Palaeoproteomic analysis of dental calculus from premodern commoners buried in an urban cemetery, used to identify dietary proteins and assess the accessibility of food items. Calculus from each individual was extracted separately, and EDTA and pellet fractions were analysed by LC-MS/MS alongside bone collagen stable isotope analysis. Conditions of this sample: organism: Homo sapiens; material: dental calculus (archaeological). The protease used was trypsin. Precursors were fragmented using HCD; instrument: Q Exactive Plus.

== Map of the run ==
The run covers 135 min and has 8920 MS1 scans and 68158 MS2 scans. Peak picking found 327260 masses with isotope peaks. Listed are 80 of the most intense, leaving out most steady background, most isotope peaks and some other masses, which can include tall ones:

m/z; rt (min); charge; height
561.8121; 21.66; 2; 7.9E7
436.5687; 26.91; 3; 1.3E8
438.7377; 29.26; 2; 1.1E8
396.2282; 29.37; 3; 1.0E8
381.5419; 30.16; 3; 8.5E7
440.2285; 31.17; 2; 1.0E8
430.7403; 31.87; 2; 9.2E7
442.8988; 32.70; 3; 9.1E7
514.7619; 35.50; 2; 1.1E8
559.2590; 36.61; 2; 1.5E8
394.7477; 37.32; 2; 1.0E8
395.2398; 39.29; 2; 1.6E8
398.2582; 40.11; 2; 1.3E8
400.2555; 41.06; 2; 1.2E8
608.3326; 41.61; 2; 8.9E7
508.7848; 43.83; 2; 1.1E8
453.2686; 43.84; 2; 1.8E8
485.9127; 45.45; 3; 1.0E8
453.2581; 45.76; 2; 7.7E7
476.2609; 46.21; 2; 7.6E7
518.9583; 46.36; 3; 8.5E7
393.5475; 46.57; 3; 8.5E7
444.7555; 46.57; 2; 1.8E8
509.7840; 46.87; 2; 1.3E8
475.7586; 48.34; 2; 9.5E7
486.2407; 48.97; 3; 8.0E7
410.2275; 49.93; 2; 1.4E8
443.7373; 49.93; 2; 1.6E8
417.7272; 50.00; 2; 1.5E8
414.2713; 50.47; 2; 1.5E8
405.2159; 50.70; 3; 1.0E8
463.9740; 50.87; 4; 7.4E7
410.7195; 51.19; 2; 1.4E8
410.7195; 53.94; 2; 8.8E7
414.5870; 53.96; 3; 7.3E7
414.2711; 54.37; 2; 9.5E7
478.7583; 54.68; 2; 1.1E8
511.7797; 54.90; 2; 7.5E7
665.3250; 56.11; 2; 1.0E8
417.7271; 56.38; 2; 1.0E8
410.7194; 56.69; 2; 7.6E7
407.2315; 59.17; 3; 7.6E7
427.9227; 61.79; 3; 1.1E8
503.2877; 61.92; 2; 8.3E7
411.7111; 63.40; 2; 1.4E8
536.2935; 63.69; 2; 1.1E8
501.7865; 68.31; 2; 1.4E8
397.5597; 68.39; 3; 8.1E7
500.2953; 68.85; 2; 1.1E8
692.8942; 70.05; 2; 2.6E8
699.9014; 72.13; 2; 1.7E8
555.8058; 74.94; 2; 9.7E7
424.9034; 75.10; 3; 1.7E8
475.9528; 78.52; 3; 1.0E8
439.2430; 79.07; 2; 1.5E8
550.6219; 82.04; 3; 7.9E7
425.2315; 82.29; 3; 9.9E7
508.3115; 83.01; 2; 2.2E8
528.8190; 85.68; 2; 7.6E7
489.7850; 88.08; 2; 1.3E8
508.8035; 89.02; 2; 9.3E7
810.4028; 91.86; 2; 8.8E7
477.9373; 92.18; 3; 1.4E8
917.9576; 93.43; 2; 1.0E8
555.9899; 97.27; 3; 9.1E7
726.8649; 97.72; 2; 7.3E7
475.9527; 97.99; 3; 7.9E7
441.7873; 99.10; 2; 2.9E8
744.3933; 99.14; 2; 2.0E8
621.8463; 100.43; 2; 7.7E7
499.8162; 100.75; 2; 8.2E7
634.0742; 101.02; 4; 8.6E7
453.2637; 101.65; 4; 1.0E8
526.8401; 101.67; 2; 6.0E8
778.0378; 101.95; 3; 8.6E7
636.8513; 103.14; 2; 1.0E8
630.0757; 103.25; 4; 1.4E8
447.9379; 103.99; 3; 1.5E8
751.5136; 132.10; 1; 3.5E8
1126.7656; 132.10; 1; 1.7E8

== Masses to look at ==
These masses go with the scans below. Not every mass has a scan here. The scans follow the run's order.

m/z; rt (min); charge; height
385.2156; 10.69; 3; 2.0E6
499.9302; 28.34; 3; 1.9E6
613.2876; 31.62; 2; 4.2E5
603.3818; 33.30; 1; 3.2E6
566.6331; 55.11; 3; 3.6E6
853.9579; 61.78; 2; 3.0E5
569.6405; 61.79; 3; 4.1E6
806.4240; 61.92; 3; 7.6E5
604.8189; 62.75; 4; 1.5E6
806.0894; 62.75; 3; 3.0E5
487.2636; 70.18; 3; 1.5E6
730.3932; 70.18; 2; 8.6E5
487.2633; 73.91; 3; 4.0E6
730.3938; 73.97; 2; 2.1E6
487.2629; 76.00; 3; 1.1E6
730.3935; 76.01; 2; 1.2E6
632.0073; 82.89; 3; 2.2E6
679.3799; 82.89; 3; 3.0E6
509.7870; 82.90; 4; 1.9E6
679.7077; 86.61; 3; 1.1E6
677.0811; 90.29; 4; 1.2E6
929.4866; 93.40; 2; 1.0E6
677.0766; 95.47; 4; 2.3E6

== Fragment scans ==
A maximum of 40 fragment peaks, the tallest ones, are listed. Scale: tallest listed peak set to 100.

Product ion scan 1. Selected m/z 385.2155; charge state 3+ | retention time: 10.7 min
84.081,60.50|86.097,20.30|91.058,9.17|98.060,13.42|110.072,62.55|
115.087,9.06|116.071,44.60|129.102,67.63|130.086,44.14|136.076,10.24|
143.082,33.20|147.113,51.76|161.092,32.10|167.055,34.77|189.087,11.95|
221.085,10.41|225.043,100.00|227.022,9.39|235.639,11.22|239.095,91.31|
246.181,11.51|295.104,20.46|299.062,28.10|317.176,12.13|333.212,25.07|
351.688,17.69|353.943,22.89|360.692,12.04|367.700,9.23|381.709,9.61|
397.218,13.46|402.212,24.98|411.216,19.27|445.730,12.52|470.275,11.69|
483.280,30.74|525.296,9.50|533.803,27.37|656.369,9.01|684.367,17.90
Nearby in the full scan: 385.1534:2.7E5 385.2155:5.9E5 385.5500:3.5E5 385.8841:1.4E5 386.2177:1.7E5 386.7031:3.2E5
Labelled peaks:
- 147.113: y(1)
- 246.181: y(2)
- 333.212: y(3)
- 470.275: y(4)
- 235.639: y(4)++
- 483.280: y(8)++
- 533.803: y(9)++
- 189.087: b(2)
- 684.367: b(6)
- 411.216: b(7)++
- 129.102: y(1)-H2O
- 130.086: y(1)-NH3
- 402.212: b(7)-H2O++
- 445.730: b(8)-H2O++
- 161.092: a(2)
- 656.369: a(6)
- 84.081: imm. K-NH3
- 86.097: imm. L/I
- 110.072: imm. H
Sequences that fit:
1. STERPLHSVK (confidence 0.99)

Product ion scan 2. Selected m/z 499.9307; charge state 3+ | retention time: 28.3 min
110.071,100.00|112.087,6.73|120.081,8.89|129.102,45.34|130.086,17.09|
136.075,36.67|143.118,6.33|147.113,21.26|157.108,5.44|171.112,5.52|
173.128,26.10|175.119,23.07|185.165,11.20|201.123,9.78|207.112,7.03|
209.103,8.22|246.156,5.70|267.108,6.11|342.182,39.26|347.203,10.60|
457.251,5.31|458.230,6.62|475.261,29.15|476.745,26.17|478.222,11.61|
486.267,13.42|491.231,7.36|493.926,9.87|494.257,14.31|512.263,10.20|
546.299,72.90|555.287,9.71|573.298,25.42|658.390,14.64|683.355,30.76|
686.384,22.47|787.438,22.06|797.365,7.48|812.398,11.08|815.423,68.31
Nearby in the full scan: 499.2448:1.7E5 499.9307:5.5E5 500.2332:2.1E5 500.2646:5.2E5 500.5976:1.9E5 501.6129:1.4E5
Labelled peaks:
- 175.119: y(1)
- 246.156: y(2)
- 347.203: y(3)
- 475.261: y(4)
- 546.299: y(5)
- 683.355: y(6)
- 342.182: y(6)++
- 812.398: y(7)
- 486.267: b(4)
- 573.298: b(5)
- 686.384: b(6)
- 815.423: b(7)
- 476.745: b(8)++
- 512.263: b(9)++
- 157.108: y(1)-H2O
- 457.251: y(4)-H2O
- 458.230: y(4)-NH3
- 555.287: b(5)-H2O
- 658.390: a(6)
- 493.926: precursor-H2O+++
- 494.257: precursor-NH3+++
- 173.128: int. SI-CO
- 201.123: int. SI
- 209.103: int. HA
- 267.108: int. EH
- 110.071: imm. H
- 112.087: imm. R-NH3
Sequences that fit:
1. RSIESLEHAQTAR (confidence 0.99)

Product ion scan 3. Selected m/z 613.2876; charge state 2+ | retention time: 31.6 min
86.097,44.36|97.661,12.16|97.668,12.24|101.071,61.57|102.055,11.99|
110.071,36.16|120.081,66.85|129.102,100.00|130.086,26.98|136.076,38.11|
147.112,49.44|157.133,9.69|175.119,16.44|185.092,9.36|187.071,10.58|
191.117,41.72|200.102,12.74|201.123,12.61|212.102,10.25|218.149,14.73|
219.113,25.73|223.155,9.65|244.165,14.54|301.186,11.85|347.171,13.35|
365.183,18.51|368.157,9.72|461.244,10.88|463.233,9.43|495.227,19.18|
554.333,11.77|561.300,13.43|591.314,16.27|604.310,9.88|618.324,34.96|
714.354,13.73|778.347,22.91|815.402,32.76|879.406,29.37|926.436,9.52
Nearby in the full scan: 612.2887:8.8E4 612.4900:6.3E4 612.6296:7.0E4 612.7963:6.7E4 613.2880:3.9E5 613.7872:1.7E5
Labelled peaks:
- 147.112: y(1)
- 218.149: y(2)
- 365.183: y(3)
- 561.300: y(5)
- 618.324: y(6)
- 778.347: y(7)
- 879.406: y(8)
- 219.113: b(2)
- 347.171: b(3)
- 129.102: y(1)-H2O
- 130.086: y(1)-NH3
- 201.123: y(2)-NH3
- 301.186: y(3)-CH4SO
- 714.354: y(7)-CH4SO
- 815.402: y(8)-CH4SO
- 495.227: y(9)-H2O++
- 191.117: a(2)
- 200.102: int. AQ
- 101.071: imm. Q
- 120.081: imm. F
Sequences that fit:
1. FAQTC[Carbamidomethyl]GPVM[Oxidation]AK (confidence 0.99)

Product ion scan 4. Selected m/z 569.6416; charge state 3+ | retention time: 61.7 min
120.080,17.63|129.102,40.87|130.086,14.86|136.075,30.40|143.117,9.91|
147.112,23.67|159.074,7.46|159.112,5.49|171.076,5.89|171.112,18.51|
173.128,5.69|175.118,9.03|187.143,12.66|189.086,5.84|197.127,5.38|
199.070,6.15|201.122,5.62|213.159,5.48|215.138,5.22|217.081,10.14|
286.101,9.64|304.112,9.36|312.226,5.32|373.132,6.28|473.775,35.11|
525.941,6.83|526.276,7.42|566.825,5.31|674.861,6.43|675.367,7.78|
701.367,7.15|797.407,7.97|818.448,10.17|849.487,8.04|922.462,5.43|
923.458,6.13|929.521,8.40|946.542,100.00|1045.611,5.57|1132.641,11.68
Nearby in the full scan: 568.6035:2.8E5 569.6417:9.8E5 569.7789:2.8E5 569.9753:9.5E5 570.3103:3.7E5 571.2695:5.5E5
Labelled peaks:
- 147.112: y(1)
- 849.487: y(7)
- 946.542: y(8)
- 473.775: y(8)++
- 1045.611: y(9)
- 1132.641: y(10)
- 566.825: y(10)++
- 674.861: y(12)++
- 797.407: y(15)++
- 171.112: b(2)
- 129.102: y(1)-H2O
- 130.086: y(1)-NH3
- 929.521: y(8)-NH3
- 143.117: a(2)
- 159.074: int. GT
- 171.076: int. TS-H2O
- 189.086: int. TS
- 197.127: int. VP
- 199.070: int. SE-H2O
- 217.081: int. SE
- 286.101: int. SSE-H2O
- 304.112: int. SSE
- 701.367: int. PGYRLN
- 136.075: imm. Y
- 675.367: y(12)++ 13C
Sequences that fit:
1. IGTSSESVPGYRLNVK (confidence 0.99)

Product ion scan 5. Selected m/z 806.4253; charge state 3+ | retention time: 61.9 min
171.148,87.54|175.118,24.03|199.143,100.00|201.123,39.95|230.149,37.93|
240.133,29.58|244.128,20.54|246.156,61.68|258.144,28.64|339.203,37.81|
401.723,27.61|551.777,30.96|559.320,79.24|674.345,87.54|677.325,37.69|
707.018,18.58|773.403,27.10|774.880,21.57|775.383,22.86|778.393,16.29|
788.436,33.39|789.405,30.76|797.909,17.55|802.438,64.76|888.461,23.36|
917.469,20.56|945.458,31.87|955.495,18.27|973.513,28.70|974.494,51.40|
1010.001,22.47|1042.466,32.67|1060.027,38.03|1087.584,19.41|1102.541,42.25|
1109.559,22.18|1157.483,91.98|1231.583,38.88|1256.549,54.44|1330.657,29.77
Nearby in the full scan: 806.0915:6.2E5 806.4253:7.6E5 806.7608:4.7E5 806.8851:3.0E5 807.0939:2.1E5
Labelled peaks:
- 175.118: y(1)
- 246.156: y(2)
- 559.320: y(5)
- 674.345: y(6)
- 802.438: y(7)
- 401.723: y(7)++
- 917.469: y(8)
- 974.494: y(9)
- 1102.541: y(11)
- 551.777: y(11)++
- 1231.583: y(12)
- 1330.657: y(13)
- 945.458: y(18)++
- 1060.027: y(20)++
- 707.018: y(20)+++
- 1109.559: y(21)++
- 199.143: b(2)
- 973.513: b(9)
- 955.495: b(9)-H2O
- 171.148: a(2)
- 201.123: int. VT
- 230.149: int. TK
- 244.128: int. KD
Sequences that fit:
1. VVVTKDETTIVEGAGDKDAIEAR at M+1 (confidence 0.90)
2. VVVTKDETTLVEGAGDKEAIDAR at M+1 (confidence 0.10)
Different peptides fit this precursor.

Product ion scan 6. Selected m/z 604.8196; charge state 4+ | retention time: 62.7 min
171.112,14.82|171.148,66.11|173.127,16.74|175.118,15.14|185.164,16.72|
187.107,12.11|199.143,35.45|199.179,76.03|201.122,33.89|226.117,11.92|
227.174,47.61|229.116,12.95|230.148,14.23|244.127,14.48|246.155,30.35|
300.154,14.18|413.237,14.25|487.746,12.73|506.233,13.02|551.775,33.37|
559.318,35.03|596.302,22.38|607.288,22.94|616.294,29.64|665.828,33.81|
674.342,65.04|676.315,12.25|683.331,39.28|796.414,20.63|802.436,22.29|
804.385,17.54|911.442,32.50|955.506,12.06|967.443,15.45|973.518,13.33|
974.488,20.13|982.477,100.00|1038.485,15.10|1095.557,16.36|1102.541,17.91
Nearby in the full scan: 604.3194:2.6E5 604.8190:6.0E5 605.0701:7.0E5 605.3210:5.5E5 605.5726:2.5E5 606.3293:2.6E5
Labelled peaks:
- 175.118: y(1)
- 246.155: y(2)
- 559.318: y(5)
- 674.342: y(6)
- 802.436: y(7)
- 974.488: y(9)
- 487.746: y(9)++
- 1102.541: y(11)
- 551.775: y(11)++
- 616.294: y(12)++
- 665.828: y(13)++
- 199.143: b(2)
- 973.518: b(9)
- 607.288: y(12)-H2O++
- 955.506: b(9)-H2O
- 171.148: a(2)
- 173.127: int. VT-CO
- 201.122: int. VT
- 229.116: int. VE
- 230.148: int. TK
- 244.127: int. KD
- 300.154: int. DAI
Sequences that fit:
1. VVVTKDETTIVEGAGDKDAIEAR (confidence 0.95)

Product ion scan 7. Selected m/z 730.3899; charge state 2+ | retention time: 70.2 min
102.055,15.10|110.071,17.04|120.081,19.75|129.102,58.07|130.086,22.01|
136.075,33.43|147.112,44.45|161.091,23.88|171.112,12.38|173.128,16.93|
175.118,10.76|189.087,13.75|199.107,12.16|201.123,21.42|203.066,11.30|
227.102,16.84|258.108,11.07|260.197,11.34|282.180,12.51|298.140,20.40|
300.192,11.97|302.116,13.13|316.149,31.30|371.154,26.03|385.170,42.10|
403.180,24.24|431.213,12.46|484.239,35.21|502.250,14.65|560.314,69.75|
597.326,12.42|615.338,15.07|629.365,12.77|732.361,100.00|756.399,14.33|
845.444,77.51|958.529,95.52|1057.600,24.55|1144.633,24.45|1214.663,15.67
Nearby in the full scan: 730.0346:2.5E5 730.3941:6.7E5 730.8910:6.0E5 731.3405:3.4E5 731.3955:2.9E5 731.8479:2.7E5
Labelled peaks:
- 147.112: y(1)
- 560.314: y(4)
- 732.361: y(6)
- 845.444: y(7)
- 958.529: y(8)
- 1057.600: y(9)
- 1144.633: y(10)
- 629.365: y(11)++
- 203.066: b(2)
- 316.149: b(3)
- 403.180: b(4)
- 502.250: b(5)
- 615.338: b(6)
- 129.102: y(1)-H2O
- 130.086: y(1)-NH3
- 298.140: b(3)-H2O
- 385.170: b(4)-H2O
- 484.239: b(5)-H2O
- 597.326: b(6)-H2O
- 171.112: int. LG
- 173.128: int. LS-CO
- 201.123: int. LS
- 282.180: int. LSV-H2O
- 300.192: int. LSV
- 102.055: imm. E
Sequences that fit:
1. SDLSVLLGDQREK (confidence 0.99)

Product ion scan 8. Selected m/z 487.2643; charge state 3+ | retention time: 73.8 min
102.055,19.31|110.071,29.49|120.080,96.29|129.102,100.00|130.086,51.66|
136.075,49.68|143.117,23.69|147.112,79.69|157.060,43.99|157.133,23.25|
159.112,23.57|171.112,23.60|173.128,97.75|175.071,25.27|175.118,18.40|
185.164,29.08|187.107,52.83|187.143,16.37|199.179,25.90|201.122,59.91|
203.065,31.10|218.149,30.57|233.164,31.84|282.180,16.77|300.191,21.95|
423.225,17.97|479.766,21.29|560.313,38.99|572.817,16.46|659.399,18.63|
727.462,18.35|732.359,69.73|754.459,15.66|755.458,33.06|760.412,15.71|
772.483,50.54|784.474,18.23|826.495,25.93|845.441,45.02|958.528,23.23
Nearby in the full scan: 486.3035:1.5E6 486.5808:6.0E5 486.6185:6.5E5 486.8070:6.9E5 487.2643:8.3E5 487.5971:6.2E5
The same neutral mass as scan 7, at another charge, but 4 min later. The peaks in common include that scan's b(2), y(1), y(4), y(6), y(7) and y(8).
Labelled peaks:
- 147.112: y(1)
- 560.313: y(4)
- 732.359: y(6)
- 845.441: y(7)
- 423.225: y(7)++
- 958.528: y(8)
- 479.766: y(8)++
- 572.817: y(10)++
- 203.065: b(2)
- 129.102: y(1)-H2O
- 130.086: y(1)-NH3
- 175.071: a(2)
- 282.180: int. LSV-H2O
- 300.191: int. LSV
- 102.055: imm. E
Sequences that fit:
1. SDLSVLLGDQREK (confidence 0.99)

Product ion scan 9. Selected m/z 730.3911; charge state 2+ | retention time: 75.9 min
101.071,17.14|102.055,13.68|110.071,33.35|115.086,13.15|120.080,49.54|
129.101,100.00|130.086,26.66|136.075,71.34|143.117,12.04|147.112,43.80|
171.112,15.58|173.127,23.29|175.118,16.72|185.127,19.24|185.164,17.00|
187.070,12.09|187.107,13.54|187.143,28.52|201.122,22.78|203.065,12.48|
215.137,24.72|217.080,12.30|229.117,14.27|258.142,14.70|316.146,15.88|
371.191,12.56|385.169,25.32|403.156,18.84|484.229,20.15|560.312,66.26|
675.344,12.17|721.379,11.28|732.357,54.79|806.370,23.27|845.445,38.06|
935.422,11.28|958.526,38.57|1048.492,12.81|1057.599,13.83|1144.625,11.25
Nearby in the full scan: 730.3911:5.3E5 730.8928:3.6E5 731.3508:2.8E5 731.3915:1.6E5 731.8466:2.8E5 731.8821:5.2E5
The same precursor as scan 7, but 6 min later. The peaks in common include that scan's b(3), y(1), y(4), y(6), y(7), y(8), y(9) and y(10).
Labelled peaks:
- 147.112: y(1)
- 560.312: y(4)
- 675.344: y(5)
- 732.357: y(6)
- 845.445: y(7)
- 958.526: y(8)
- 1057.599: y(9)
- 1144.625: y(10)
- 203.065: b(2)
- 316.146: b(3)
- 129.101: y(1)-H2O
- 130.086: y(1)-NH3
- 258.142: y(2)-H2O
- 385.169: b(4)-H2O
- 721.379: precursor-H2O++
- 101.071: imm. Q
- 102.055: imm. E
Sequences that fit:
1. SDLSVLLGDQREK (confidence 0.99)

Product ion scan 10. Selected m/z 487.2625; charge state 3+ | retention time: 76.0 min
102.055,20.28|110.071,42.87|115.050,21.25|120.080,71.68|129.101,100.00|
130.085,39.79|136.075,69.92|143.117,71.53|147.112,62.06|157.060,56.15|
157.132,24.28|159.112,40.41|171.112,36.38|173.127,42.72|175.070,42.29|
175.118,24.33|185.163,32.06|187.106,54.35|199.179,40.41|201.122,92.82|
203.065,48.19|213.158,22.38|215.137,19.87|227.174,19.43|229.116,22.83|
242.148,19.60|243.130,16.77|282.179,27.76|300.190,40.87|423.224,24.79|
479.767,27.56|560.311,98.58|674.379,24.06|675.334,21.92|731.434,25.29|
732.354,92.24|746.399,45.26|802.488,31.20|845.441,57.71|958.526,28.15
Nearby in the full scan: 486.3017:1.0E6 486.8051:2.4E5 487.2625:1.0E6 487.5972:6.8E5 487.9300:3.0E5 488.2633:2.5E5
Same neutral mass as scan 7, in a different charge state, but 6 min later. The peaks in common include that scan's b(2), y(1), y(4), y(6), y(7) and y(8).
Labelled peaks:
- 147.112: y(1)
- 560.311: y(4)
- 675.334: y(5)
- 732.354: y(6)
- 845.441: y(7)
- 423.224: y(7)++
- 958.526: y(8)
- 479.767: y(8)++
- 203.065: b(2)
- 129.101: y(1)-H2O
- 130.085: y(1)-NH3
- 175.070: a(2)
- 282.179: int. LSV-H2O
- 300.190: int. LSV
- 102.055: imm. E
Sequences that fit:
1. SDLSVLLGDQREK (confidence 0.99)

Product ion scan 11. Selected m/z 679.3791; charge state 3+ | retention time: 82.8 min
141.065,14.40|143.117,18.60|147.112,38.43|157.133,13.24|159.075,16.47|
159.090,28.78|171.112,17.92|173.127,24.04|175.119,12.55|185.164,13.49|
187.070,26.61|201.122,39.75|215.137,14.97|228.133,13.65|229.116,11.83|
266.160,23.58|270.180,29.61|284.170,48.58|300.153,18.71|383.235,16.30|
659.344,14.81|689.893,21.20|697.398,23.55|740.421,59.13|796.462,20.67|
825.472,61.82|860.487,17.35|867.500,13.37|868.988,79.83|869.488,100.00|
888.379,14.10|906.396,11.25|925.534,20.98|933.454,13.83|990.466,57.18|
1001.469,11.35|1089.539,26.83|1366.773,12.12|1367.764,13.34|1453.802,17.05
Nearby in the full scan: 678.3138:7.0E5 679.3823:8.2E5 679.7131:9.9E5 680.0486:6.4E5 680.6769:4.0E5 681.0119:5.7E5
Labelled peaks:
- 147.112: y(1)
- 284.170: y(2)
- 383.235: y(3)
- 697.398: y(6)
- 796.462: y(7)
- 867.500: y(8)
- 689.893: y(13)++
- 740.421: y(14)++
- 825.472: y(16)++
- 868.988: y(17)++
- 925.534: y(18)++
- 187.070: b(2)
- 300.153: b(3)
- 266.160: y(2)-H2O
- 159.075: a(2)
- 143.117: int. GI-CO
- 171.112: int. GI
- 173.127: int. LS-CO
- 201.122: int. LS
- 215.137: int. IT
- 228.133: int. NL
- 229.116: int. DL
- 869.488: y(17)++ 13C
Sequences that fit:
1. ADLSGITGARNLAVSQVVHK (confidence 0.99)

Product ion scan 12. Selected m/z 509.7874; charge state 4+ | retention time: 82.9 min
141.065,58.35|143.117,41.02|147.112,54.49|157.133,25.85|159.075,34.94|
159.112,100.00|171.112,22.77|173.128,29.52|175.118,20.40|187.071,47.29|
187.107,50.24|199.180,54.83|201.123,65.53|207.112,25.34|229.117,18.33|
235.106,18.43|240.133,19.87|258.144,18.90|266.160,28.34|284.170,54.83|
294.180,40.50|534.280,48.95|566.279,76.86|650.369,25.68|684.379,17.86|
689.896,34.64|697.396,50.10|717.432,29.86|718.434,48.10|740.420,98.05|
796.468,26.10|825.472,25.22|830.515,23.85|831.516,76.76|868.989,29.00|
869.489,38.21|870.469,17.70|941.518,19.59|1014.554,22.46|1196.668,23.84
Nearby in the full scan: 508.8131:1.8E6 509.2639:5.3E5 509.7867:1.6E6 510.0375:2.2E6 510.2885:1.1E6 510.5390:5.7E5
Same neutral mass as scan 11, in a different charge state and at about the same time. Recurring here: that scan's y(1), y(2), y(6), y(7), y(13)++, y(14)++, y(16)++ and y(17)++.
Labelled peaks:
- 147.112: y(1)
- 284.170: y(2)
- 697.396: y(6)
- 796.468: y(7)
- 266.160: y(7)+++
- 689.896: y(13)++
- 740.420: y(14)++
- 825.472: y(16)++
- 868.989: y(17)++
- 187.071: b(2)
- 159.075: a(2)
- 240.133: int. LSG-H2O
- 258.144: int. LSG
- 869.489: y(17)++ 13C
Sequences that fit:
1. ADLSGITGARNLAVSQVVHK (confidence 0.90)

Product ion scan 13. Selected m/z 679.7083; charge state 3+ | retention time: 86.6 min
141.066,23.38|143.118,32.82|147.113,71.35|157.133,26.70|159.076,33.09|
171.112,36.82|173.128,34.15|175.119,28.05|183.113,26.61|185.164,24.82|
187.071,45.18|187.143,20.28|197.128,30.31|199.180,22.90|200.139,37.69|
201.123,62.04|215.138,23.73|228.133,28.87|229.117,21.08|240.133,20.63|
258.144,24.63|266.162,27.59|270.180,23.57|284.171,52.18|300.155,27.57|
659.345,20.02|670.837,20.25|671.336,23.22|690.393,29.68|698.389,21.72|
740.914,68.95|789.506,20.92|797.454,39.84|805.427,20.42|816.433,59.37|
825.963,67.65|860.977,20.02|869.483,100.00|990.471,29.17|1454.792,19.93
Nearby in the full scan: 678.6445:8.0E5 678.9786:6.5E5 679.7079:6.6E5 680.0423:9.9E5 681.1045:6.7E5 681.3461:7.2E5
Relative to scan 12, the neutral mass is about 0.98 Da heavier. Recurring here: that scan's b(2), y(1) and y(2). Moved by the same mass, divided by the ion's charge: that scan's y(6) to 698.389, y(7) to 797.454, y(13)++ to 690.393, y(14)++ to 740.914, y(16)++ to 825.963.
Labelled peaks:
- 147.113: y(1)
- 284.171: y(2)
- 698.389: y(6)
- 797.454: y(7)
- 690.393: y(13)++
- 740.914: y(14)++
- 825.963: y(16)++
- 869.483: y(17)++
- 187.071: b(2)
- 300.155: b(3)
- 266.162: y(2)-H2O
- 860.977: y(17)-NH3++
- 159.076: a(2)
- 143.118: int. GI-CO
- 171.112: int. GI
- 173.128: int. LS-CO
- 183.113: int. LS-H2O
- 187.143: int. IT-CO
- 197.128: int. IT-H2O
- 200.139: int. NL-CO
- 201.123: int. LS
- 215.138: int. IT
- 228.133: int. NL
- 229.117: int. DL
- 240.133: int. LSG-H2O
- 258.144: int. LSG
Sequences that fit:
1. ADLSGITGARNLAVSQ[Deamidated]VVHK (confidence 0.80)
2. ADLSGITGARN[Deamidated]LAVSQVVHK (confidence 0.05)
3. something else (confidence 0.15)
Same sequence; the site is what is uncertain.

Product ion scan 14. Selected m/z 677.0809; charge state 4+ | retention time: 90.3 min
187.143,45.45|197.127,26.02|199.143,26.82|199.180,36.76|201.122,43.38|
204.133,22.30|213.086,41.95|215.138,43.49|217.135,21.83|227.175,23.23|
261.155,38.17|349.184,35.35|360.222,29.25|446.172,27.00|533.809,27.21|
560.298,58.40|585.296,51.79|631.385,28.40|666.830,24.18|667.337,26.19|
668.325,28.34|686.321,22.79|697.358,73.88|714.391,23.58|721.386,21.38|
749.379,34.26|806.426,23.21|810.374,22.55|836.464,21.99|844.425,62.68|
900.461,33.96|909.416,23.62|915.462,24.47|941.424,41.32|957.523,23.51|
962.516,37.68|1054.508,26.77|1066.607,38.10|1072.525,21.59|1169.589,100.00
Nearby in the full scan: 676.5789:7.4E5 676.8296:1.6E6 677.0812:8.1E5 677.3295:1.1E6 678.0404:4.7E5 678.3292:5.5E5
Labelled peaks:
- 204.133: y(2)
- 261.155: y(3)
- 360.222: y(4)
- 560.298: y(6)
- 697.358: y(7)
- 349.184: y(7)++
- 844.425: y(8)
- 1072.525: y(10)
- 1169.589: y(11)
- 585.296: y(11)++
- 666.830: y(12)++
- 686.321: b(12)++
- 187.143: int. TI-CO
- 197.127: int. TI-H2O
- 213.086: int. PD
- 215.138: int. TI
- 667.337: y(12)++ 13C
Sequences that fit:
1. KMTIWGNHSSTQYPDIFHAEVGGK at M+2 (confidence 0.90)

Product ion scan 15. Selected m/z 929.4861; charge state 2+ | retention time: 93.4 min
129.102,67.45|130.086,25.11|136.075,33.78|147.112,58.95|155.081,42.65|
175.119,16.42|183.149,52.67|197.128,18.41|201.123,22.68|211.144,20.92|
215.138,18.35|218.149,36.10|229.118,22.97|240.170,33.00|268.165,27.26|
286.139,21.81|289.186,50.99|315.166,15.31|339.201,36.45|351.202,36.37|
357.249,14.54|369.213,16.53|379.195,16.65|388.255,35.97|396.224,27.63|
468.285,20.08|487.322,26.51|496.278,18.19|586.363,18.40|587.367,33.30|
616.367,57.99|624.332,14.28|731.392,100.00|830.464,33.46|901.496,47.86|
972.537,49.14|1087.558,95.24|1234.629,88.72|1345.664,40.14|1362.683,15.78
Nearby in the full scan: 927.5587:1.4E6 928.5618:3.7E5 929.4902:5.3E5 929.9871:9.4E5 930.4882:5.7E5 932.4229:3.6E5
Labelled peaks:
- 147.112: y(1)
- 218.149: y(2)
- 289.186: y(3)
- 388.255: y(4)
- 487.322: y(5)
- 616.367: y(6)
- 731.392: y(7)
- 830.464: y(8)
- 901.496: y(9)
- 972.537: y(10)
- 1087.558: y(11)
- 1234.629: y(12)
- 1362.683: y(13)
- 229.118: b(2)
- 286.139: b(3)
- 496.278: b(5)
- 624.332: b(6)
- 129.102: y(1)-H2O
- 130.086: y(1)-NH3
- 1345.664: y(13)-NH3
- 201.123: a(2)
- 155.081: int. GP
- 183.149: int. PI-CO
- 211.144: int. PI
- 268.165: int. GPI
- 339.201: int. PIQ
- 396.224: int. GPIQ
Sequences that fit:
1. VEGPIQFDAAVDEVVAAK (confidence 0.99)

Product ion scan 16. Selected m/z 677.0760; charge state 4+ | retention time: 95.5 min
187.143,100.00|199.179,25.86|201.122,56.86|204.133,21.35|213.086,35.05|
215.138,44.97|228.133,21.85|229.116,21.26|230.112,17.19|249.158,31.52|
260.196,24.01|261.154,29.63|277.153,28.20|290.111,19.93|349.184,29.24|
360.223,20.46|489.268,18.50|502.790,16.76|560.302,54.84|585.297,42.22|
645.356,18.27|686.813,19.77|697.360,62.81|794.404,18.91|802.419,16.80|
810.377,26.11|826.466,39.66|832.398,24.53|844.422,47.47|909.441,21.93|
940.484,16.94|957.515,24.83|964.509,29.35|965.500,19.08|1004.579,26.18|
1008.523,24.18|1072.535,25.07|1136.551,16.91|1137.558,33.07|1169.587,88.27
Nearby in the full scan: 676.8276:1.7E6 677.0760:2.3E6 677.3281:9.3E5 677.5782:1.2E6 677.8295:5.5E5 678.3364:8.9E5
Labelled peaks:
- 204.133: y(2)
- 261.154: y(3)
- 360.223: y(4)
- 489.268: y(5)
- 560.302: y(6)
- 697.360: y(7)
- 349.184: y(7)++
- 844.422: y(8)
- 957.515: y(9)
- 1072.535: y(10)
- 1169.587: y(11)
- 585.297: y(11)++
- 832.398: b(7)
- 686.813: b(12)++
- 940.484: y(9)-NH3
- 187.143: int. TI-CO
- 201.122: int. DI-CO
- 213.086: int. PD
- 215.138: int. TI
- 229.116: int. DI
- 230.112: int. TQ
Sequences that fit:
1. KMTIWGN[Deamidated]HSSTQYPDIFHAEVGGK at M+1 (confidence 0.85)
2. something else (confidence 0.15)

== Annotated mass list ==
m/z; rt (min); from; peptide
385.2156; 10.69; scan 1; STERPLHSVK
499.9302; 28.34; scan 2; RSIESLEHAQTAR
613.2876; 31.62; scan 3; FAQTC[Carbamidomethyl]GPVM[Oxidation]AK
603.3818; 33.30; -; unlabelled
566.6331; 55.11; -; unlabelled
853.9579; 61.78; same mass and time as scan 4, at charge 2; IGTSSESVPGYRLNVK
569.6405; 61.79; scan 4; IGTSSESVPGYRLNVK
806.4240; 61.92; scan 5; VVVTKDETTIVEGAGDKDAIEAR at M+1
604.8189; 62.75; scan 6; VVVTKDETTIVEGAGDKDAIEAR
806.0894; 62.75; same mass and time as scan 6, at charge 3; VVVTKDETTIVEGAGDKDAIEAR
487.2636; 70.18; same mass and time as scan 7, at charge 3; SDLSVLLGDQREK
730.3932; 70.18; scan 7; SDLSVLLGDQREK
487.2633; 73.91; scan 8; SDLSVLLGDQREK
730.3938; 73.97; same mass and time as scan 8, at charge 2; SDLSVLLGDQREK
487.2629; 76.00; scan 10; SDLSVLLGDQREK
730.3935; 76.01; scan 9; SDLSVLLGDQREK
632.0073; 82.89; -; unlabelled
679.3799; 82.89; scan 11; ADLSGITGARNLAVSQVVHK
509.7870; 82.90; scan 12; ADLSGITGARNLAVSQVVHK
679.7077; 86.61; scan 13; ADLSGITGARNLAVSQ[Deamidated]VVHK (site uncertain)
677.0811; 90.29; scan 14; KMTIWGNHSSTQYPDIFHAEVGGK at M+2
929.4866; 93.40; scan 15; VEGPIQFDAAVDEVVAAK
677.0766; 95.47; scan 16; KMTIWGN[Deamidated]HSSTQYPDIFHAEVGGK at M+1